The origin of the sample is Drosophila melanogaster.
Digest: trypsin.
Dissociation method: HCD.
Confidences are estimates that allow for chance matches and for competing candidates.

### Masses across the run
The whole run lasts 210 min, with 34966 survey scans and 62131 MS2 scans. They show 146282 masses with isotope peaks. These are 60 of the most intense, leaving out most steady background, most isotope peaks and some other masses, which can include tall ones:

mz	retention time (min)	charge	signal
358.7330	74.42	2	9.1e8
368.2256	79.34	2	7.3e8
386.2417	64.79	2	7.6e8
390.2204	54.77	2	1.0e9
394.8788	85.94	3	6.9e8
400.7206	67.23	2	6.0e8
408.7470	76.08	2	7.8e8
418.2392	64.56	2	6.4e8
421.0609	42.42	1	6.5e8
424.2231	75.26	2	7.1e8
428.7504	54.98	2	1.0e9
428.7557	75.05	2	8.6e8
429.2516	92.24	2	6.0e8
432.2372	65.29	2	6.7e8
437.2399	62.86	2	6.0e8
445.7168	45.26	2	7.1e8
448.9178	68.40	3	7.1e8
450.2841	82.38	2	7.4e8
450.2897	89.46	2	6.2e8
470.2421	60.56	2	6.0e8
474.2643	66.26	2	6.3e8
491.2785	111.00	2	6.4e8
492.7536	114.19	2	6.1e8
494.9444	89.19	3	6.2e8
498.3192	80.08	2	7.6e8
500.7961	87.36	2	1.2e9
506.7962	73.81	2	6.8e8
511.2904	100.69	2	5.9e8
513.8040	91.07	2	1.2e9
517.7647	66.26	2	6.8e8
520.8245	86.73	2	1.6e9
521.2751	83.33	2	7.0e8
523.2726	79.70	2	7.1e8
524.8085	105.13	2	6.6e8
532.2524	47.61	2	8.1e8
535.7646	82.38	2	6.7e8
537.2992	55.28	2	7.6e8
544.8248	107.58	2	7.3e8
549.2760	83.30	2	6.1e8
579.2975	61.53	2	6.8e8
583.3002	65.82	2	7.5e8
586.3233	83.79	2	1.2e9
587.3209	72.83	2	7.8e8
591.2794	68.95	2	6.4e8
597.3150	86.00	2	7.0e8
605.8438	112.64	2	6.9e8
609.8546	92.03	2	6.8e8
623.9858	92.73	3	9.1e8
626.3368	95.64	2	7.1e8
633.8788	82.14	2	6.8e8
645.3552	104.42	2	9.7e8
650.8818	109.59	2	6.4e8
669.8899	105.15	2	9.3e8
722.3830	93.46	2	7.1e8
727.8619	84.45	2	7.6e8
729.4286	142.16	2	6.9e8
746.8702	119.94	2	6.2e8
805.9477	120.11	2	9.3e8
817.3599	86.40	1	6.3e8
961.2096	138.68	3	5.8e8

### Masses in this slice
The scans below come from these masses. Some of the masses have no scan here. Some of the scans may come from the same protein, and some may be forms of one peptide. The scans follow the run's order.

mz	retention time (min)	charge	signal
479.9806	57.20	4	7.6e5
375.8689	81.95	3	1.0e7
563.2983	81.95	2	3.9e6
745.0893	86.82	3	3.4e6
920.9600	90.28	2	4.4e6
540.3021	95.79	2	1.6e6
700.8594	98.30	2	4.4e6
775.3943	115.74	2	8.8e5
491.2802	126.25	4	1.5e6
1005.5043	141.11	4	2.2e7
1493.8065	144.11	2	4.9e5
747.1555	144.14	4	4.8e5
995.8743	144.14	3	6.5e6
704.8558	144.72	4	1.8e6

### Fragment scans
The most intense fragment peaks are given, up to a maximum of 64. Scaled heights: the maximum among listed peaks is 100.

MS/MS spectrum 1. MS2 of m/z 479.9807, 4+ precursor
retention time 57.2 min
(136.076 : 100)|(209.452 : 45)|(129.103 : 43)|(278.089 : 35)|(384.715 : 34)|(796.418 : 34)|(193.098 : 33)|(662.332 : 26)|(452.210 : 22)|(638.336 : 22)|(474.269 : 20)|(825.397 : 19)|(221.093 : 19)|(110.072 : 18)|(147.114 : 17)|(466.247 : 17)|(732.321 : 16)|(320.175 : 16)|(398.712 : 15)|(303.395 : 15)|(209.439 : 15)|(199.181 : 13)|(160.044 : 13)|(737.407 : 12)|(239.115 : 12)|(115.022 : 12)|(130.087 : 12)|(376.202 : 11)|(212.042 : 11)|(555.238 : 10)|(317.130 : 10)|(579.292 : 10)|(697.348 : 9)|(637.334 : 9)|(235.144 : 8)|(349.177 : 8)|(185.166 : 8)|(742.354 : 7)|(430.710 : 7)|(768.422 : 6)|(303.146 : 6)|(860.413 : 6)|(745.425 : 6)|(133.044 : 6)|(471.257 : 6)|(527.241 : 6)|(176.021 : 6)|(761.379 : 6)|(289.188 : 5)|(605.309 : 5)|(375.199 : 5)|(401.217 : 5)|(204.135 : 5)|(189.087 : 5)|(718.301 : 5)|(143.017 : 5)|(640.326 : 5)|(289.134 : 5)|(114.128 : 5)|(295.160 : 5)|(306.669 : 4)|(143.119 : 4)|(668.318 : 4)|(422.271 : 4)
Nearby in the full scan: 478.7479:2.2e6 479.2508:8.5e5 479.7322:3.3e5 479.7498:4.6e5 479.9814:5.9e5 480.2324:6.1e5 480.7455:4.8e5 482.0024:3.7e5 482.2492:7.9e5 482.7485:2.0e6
Shortlist: not identified

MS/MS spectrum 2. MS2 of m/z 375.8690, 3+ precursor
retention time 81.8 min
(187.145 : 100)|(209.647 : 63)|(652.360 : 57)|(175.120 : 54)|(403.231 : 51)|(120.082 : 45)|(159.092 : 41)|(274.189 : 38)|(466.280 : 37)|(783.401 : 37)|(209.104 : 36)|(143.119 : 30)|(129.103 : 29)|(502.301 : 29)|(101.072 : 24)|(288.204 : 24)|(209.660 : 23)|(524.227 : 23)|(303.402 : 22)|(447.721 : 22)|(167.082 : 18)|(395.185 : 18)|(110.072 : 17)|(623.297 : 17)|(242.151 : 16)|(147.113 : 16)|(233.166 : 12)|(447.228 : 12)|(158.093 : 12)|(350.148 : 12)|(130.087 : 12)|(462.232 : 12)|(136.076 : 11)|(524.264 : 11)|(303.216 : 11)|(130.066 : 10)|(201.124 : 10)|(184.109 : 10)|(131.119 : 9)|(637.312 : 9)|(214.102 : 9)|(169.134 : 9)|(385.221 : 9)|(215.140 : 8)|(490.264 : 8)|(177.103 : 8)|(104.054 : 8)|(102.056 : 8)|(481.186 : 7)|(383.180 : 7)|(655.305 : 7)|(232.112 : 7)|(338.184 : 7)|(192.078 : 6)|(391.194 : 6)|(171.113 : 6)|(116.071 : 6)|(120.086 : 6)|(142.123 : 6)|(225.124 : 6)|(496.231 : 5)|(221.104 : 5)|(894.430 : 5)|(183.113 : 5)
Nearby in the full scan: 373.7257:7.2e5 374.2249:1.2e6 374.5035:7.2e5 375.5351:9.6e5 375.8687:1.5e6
Shortlist:
  TLQMWYRK (0.99)
Assigned peaks: 101.072 [Imm-Q]; 104.054 [Imm-M]; 129.103 [y1-H2O]; 130.087 [y1-NH3]; 136.076 [Imm-Y]; 147.113 [y1]; 159.092 [Imm-W]; 187.145 [a2]; 215.140 [b2]; 303.216 [y2]; 447.721 [y6-NH3 2+]; 466.280 [y3]; 652.360 [y4]; 783.401 [y5]; 894.430 [y6-NH3]

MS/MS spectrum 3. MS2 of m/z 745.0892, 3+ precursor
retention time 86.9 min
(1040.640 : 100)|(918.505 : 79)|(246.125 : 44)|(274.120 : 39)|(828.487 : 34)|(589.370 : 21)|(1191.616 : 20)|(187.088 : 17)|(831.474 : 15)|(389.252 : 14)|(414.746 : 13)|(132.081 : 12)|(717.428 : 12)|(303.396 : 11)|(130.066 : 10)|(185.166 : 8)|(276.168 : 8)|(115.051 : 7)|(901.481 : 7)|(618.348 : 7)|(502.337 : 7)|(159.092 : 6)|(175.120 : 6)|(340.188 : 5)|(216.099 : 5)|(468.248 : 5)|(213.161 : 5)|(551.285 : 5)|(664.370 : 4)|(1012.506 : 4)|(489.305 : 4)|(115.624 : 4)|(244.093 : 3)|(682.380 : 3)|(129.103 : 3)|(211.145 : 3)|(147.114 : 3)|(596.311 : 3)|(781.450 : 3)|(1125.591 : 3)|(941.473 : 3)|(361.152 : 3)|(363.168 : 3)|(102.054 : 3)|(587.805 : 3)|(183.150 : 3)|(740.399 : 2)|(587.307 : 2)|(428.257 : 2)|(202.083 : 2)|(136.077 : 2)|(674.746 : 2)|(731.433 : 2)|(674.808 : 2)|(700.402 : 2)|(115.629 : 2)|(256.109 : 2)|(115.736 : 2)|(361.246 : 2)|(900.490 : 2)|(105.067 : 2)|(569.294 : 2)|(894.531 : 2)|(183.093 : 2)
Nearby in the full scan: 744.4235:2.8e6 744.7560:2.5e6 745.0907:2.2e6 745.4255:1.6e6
Shortlist: no reliable match

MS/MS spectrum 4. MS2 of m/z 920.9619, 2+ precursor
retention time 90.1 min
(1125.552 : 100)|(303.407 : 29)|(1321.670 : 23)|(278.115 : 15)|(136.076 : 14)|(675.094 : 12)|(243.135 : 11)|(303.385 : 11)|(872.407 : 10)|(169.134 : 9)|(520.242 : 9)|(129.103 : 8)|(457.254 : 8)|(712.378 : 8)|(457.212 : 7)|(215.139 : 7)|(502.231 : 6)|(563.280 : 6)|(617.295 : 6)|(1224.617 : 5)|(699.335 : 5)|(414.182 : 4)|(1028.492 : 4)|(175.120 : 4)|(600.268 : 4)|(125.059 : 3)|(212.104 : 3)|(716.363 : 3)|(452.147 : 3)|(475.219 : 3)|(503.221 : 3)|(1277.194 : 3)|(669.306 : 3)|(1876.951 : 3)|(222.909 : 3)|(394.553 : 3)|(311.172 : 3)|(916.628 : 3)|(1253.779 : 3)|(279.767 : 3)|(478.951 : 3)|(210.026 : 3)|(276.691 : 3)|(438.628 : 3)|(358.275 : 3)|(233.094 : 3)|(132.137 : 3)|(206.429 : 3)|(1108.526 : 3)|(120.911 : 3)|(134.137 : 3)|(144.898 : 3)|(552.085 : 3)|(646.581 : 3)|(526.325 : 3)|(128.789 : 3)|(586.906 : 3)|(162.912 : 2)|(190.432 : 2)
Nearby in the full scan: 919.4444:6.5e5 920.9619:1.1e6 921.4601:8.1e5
Shortlist: no peptide assigned

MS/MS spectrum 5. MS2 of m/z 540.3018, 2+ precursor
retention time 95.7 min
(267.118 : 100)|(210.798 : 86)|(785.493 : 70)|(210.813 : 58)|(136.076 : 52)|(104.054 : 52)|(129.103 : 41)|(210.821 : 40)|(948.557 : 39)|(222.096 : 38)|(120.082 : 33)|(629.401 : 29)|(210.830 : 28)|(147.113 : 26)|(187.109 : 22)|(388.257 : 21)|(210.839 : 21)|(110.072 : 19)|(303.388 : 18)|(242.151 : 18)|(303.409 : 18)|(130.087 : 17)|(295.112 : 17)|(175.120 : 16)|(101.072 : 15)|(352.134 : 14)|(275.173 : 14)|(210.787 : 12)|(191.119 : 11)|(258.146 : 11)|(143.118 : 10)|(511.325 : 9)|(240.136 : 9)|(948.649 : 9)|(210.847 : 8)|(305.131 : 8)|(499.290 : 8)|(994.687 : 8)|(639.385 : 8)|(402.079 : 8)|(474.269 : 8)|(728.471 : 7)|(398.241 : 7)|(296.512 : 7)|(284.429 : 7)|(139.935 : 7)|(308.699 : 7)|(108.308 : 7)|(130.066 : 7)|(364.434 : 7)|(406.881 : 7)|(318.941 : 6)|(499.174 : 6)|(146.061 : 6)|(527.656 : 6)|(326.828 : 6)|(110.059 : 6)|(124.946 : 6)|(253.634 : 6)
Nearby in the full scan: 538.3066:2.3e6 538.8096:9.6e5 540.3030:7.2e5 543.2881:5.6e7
Shortlist:
  MYGVLQLQK (0.99)
Assigned peaks: 101.072 [Imm-Q]; 104.054 [Imm-M]; 129.103 [y1-H2O]; 130.087 [y1-NH3]; 136.076 [Imm-Y]; 147.113 [y1]; 242.151 [internal-LQ]; 258.146 [y2-NH3]; 267.118 [a2]; 275.173 [y2]; 295.112 [b2]; 352.134 [b3]; 388.257 [y3]; 398.241 [internal-GVLQ]; 499.290 [y4-NH3]; 629.401 [y5]; 728.471 [y6]; 785.493 [y7]; 948.557 [y8]

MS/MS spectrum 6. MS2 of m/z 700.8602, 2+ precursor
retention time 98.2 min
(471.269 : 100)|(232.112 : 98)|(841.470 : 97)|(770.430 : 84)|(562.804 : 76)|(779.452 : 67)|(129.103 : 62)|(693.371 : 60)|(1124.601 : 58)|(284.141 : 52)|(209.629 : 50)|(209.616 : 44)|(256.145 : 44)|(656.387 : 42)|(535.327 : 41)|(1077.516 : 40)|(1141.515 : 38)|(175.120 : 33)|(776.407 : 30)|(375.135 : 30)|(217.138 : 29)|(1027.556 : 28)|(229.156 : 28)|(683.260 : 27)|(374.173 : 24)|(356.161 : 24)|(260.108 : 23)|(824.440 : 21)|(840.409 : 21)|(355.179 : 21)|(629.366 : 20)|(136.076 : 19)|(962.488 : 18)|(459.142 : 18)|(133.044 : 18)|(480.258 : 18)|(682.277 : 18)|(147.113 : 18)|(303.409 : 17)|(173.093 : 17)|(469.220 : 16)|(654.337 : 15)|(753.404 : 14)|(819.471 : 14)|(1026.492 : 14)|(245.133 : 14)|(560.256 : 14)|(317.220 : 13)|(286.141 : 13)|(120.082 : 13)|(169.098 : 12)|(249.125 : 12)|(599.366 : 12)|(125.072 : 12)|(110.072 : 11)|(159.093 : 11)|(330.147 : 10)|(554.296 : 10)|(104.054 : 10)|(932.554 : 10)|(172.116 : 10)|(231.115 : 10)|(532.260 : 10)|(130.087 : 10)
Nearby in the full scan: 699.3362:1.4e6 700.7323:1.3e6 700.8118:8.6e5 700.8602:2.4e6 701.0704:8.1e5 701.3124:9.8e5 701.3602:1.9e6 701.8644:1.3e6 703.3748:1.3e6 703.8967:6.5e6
Shortlist: unidentified
Some peaks fit a peptide that may have been co-isolated: C(cam)VDWM(ox)GGVGFTR (2+), giving 175.120 [y1]; 260.108 [b2]; 375.135 [b3]; 480.258 [y4]; 693.371 [y7]; 840.409 [y8]; 1141.515 [y10]

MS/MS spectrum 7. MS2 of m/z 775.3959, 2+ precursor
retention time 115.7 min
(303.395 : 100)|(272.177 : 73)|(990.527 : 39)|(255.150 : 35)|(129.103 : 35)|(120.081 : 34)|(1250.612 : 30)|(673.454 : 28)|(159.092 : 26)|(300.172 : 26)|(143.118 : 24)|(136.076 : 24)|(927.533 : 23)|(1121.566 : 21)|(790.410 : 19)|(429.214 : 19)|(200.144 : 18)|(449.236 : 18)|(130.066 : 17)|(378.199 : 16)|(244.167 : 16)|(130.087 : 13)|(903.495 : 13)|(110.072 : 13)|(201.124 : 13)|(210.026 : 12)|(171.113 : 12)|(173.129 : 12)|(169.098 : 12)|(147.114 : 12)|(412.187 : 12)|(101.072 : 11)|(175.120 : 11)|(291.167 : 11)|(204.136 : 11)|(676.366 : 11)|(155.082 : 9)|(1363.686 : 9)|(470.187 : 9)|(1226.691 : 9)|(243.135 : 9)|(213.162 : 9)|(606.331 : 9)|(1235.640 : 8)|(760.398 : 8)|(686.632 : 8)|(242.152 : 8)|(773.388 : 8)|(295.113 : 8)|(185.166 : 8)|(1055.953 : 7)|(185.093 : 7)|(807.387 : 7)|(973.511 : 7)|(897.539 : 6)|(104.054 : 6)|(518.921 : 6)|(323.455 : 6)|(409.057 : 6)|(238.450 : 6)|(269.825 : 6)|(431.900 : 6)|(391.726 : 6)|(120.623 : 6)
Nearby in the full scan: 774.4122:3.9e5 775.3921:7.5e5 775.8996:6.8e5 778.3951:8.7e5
Shortlist:
  WLEMSINNIASSGK (0.90)
Assigned peaks: 104.054 [Imm-M]; 129.103 [y1-H2O]; 130.087 [y1-NH3]; 147.114 [y1]; 159.092 [Imm-W]; 204.136 [y2]; 272.177 [a2]; 291.167 [y3]; 300.172 [b2]; 378.199 [y4]; 429.214 [b3]; 449.236 [y5]; 676.366 [y7]; 773.388 [y8-NH3]; 790.410 [y8]; 903.495 [y9]; 990.527 [y10]; 1121.566 [y11]; 1250.612 [y12]; 1363.686 [y13]

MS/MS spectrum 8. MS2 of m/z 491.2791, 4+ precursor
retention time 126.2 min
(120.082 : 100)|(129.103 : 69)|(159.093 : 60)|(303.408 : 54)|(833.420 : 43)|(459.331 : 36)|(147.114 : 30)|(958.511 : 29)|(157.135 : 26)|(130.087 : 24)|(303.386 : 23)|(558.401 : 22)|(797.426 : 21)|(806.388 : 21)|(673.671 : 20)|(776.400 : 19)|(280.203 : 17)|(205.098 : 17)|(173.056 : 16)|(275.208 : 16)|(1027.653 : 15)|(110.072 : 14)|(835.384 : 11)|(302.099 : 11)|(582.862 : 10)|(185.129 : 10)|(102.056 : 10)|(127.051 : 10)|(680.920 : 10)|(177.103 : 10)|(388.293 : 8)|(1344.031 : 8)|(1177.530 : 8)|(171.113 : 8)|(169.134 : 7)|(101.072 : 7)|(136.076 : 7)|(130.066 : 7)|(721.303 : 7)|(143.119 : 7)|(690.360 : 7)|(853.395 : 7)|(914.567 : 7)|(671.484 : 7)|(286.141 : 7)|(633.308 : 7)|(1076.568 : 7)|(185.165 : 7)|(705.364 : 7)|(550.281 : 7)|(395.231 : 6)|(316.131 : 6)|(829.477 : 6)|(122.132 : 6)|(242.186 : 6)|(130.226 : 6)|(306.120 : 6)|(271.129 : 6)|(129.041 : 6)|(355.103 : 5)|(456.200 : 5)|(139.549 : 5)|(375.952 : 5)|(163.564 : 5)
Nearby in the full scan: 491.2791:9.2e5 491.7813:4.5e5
Shortlist:
  IGDEWPVHLDQLVALKK isolated at M+1 (0.99)
Assigned peaks: 101.072 [Imm-Q]; 102.056 [Imm-E]; 110.072 [Imm-H]; 129.103 [y1-H2O]; 130.087 [y1-NH3]; 143.119 [a2]; 147.114 [y1]; 159.093 [Imm-W]; 171.113 [b2]; 275.208 [y2]; 286.141 [b3]; 302.099 [internal-GDE]; 388.293 [y3]; 459.331 [y4]; 558.401 [y5]; 582.862 [y10 2+]; 671.484 [y6]; 680.920 [y12 2+]; 690.360 [internal-PVHLDQ]; 829.477 [y14-H2O 2+]; 914.567 [y8]; 1027.653 [y9]

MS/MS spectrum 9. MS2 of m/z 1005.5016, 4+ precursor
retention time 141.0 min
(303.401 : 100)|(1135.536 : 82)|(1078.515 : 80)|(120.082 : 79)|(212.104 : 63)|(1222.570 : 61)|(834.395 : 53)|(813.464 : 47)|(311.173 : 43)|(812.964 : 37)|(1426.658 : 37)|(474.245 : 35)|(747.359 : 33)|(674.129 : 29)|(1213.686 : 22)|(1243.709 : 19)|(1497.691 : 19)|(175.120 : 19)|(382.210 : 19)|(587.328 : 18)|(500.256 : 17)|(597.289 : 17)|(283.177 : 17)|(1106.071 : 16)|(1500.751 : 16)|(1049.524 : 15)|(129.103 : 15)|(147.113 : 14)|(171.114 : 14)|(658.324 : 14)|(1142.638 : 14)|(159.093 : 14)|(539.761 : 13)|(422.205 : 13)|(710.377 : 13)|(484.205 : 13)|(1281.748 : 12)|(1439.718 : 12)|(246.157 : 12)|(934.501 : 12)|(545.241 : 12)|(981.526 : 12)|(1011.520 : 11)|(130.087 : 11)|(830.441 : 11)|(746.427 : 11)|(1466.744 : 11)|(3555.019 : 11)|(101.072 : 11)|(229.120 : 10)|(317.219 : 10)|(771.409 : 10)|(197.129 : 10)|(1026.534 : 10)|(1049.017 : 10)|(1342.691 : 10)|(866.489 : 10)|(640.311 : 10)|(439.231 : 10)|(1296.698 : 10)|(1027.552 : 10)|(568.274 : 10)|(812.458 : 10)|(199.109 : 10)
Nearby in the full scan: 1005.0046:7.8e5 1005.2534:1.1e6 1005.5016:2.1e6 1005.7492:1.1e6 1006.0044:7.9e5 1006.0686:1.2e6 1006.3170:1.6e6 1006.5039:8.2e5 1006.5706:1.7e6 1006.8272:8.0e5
Shortlist: unknown

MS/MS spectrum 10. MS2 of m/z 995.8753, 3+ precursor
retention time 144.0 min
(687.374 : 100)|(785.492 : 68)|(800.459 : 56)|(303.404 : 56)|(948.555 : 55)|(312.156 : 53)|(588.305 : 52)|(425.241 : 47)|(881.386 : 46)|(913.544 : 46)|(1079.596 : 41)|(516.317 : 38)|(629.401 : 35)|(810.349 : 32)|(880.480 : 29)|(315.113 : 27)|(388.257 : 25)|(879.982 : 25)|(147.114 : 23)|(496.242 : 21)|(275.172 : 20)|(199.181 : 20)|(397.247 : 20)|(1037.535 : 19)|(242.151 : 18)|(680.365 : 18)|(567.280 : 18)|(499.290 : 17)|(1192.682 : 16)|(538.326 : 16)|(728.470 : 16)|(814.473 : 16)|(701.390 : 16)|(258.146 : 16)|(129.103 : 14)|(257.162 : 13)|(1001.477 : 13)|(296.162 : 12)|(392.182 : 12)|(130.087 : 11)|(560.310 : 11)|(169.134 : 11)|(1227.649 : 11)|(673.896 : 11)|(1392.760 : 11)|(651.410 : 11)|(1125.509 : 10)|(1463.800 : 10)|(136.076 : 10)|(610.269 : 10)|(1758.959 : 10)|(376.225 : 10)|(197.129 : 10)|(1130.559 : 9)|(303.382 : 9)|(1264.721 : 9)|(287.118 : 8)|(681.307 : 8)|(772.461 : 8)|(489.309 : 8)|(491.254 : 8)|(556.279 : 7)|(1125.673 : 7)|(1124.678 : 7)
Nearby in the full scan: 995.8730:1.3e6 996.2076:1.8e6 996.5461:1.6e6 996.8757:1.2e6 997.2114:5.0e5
Against scan 5, this peptide measures about 1906.02 Da heavier. Shared peaks include that scan's y1, y2, y3, y5, y6, y7 and y8.
Shortlist:
  IIPVDIYVPGC(cam)PPTAEALMYGVLQLQK (0.99)
Assigned peaks: 129.103 [y1-H2O]; 130.087 [y1-NH3]; 136.076 [Imm-Y]; 147.114 [y1]; 199.181 [a2]; 257.162 [y2-H2O]; 258.146 [y2-NH3]; 275.172 [y2]; 296.162 [internal-PPT]; 312.156 [internal-PVD]; 315.113 [internal-PGC(cam)]; 376.225 [internal-IYV]; 388.257 [y3]; 392.182 [internal-DIY]; 425.241 [internal-IPVD]; 491.254 [internal-VDIY]; 496.242 [internal-PPTAE]; 499.290 [y4-NH3]; 516.317 [y4]; 538.326 [b5]; 567.280 [internal-PPTAEA]; 588.305 [internal-PVDIY]; 610.269 [internal-PGC(cam)PPT]; 629.401 [y5]; 651.410 [b6]; 687.374 [internal-PVDIYV]; 728.470 [y6]; 785.492 [y7]; 814.473 [b7]; 879.982 [y16 2+]; 880.480 [y16 2+ isotope]; 913.544 [b8]; 948.555 [y8]; 1079.596 [y9]; 1192.682 [y10]; 1227.649 [b11]; 1392.760 [y12]; 1463.800 [y13]; 1758.959 [y16]

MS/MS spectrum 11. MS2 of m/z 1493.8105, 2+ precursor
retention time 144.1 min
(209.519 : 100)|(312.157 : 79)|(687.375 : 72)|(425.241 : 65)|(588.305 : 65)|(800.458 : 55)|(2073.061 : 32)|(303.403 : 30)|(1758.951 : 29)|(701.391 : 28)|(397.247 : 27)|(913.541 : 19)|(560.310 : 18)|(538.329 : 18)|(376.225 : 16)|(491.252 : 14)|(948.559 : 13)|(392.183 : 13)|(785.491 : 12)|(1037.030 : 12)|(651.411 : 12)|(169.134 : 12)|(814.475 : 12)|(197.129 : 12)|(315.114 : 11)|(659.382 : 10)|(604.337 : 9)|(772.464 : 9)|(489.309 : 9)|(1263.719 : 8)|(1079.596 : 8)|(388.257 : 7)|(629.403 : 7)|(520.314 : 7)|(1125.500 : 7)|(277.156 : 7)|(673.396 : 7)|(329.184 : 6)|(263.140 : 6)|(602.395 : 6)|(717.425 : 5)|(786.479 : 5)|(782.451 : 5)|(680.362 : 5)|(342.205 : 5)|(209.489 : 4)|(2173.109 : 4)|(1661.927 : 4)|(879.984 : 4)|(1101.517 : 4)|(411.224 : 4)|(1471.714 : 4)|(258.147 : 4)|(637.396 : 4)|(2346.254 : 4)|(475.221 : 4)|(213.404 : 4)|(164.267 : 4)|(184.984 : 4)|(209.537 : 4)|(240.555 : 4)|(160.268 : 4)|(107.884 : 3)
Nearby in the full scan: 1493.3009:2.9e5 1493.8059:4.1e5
Shortlist:
  IIPVDIYVPGC(cam)PPTAEALMYGVLQLQK isolated at M+1 (0.90)
Assigned peaks: 258.147 [y2-NH3]; 312.157 [internal-PVD]; 315.114 [internal-PGC(cam)]; 376.225 [internal-IYV]; 388.257 [y3]; 392.183 [internal-DIY]; 425.241 [internal-IPVD]; 491.252 [internal-VDIY]; 520.314 [b5-H2O]; 538.329 [b5]; 588.305 [internal-PVDIY]; 629.403 [y5]; 651.411 [b6]; 687.375 [internal-PVDIYV]; 785.491 [y7]; 786.479 [a7]; 814.475 [b7]; 879.984 [y16 2+]; 913.541 [b8]; 948.559 [y8]; 1037.030 [y19 2+]; 1079.596 [y9]; 1263.719 [y11]; 1758.951 [y16]; 2073.061 [y19]

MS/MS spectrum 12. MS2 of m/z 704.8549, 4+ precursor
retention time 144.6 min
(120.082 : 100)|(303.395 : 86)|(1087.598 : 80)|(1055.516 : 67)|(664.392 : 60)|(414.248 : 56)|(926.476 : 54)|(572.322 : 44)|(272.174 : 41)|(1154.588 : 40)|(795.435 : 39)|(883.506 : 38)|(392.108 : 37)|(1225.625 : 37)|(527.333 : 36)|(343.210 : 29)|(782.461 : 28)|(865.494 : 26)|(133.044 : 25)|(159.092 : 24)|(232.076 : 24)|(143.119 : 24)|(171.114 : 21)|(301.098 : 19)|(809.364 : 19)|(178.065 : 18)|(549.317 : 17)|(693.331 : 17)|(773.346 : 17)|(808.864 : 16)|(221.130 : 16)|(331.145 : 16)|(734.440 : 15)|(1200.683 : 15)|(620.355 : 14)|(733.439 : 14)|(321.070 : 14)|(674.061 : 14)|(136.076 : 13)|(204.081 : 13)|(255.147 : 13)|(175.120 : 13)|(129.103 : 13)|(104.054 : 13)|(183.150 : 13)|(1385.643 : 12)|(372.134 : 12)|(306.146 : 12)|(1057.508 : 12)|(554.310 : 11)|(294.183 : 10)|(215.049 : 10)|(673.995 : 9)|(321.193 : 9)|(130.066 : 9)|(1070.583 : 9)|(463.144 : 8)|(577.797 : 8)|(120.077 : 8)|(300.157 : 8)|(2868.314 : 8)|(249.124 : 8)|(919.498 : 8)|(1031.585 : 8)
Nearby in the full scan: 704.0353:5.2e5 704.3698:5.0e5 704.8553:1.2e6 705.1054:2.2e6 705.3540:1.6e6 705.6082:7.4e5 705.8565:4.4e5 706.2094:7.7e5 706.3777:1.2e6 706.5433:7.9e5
Shortlist:
  KGSIWPLTFGLAC(cam)C(cam)AVEMMHIAAPR (0.75)
  KGSLWPLTFGLAC(cam)C(cam)AVEMMHIAAPR (0.20)
These differ only by I and L, which have the same mass.
Assigned peaks, assuming the first: 104.054 [Imm-M]; 120.082 [Imm-F]; 133.044 [Imm-C(cam)]; 143.119 [internal-GL-CO]; 159.092 [Imm-W]; 171.114 [internal-GL]; 175.120 [y1]; 204.081 [internal-AC(cam)-CO]; 221.130 [internal-TF-CO]; 232.076 [internal-AC(cam)]; 249.124 [internal-TF]; 255.147 [b3-H2O]; 272.174 [y2]; 300.157 [internal-AVE]; 306.146 [internal-TFG]; 321.070 [internal-C(cam)C(cam)]; 331.145 [internal-C(cam)AV]; 343.210 [y3]; 392.108 [internal-AC(cam)C(cam)]; 414.248 [y4]; 463.144 [internal-AC(cam)C(cam)A]; 527.333 [y5]; 554.310 [b5-H2O]; 572.322 [b5]; 577.797 [y10 2+]; 664.392 [y6]; 693.331 [y12 2+]; 773.346 [y13 2+]; 782.461 [b7]; 795.435 [y7]; 808.864 [y14 2+]; 809.364 [y14 2+ isotope]; 865.494 [b8-H2O]; 883.506 [b8]; 926.476 [y8]; 1055.516 [y9]; 1087.598 [b10]; 1154.588 [y10]; 1200.683 [b11]; 1225.625 [y11]

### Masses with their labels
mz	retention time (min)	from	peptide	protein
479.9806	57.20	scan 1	not assigned	-
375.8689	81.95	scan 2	TLQMWYRK	ND-20
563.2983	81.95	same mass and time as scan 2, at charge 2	TLQMWYRK	ND-20
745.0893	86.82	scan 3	not assigned	-
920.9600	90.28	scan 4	not assigned	-
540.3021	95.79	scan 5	MYGVLQLQK	ND-20
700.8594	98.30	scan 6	not assigned	-
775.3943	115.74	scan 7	WLEMSINNIASSGK	Glyp
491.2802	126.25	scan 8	IGDEWPVHLDQLVALKK isolated at M+1	Glyp
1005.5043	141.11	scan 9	not assigned	-
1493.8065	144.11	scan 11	IIPVDIYVPGC(cam)PPTAEALMYGVLQLQK isolated at M+1	ND-20
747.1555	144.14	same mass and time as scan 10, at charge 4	IIPVDIYVPGC(cam)PPTAEALMYGVLQLQK	ND-20
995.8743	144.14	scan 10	IIPVDIYVPGC(cam)PPTAEALMYGVLQLQK	ND-20
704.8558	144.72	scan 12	KGSIWPLTFGLAC(cam)C(cam)AVEMMHIAAPR (I or L uncertain)	ND-20

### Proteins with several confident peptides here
- Scans 2, 5, 10, 11 and 12: 4 peptides of Probable NADH dehydrogenase [ubiquinone] iron-sulfur protein 7, mitochondrial (ND-20, Q9VXK7). These scans cover residues 84-108, 181-207 and 214-221 of its 221 residues.
- Scans 7 and 8: 2 peptides of Glycogen phosphorylase (Glyp, Q9XTL9). These scans cover residues 508-524 and 798-811 of its 844 residues.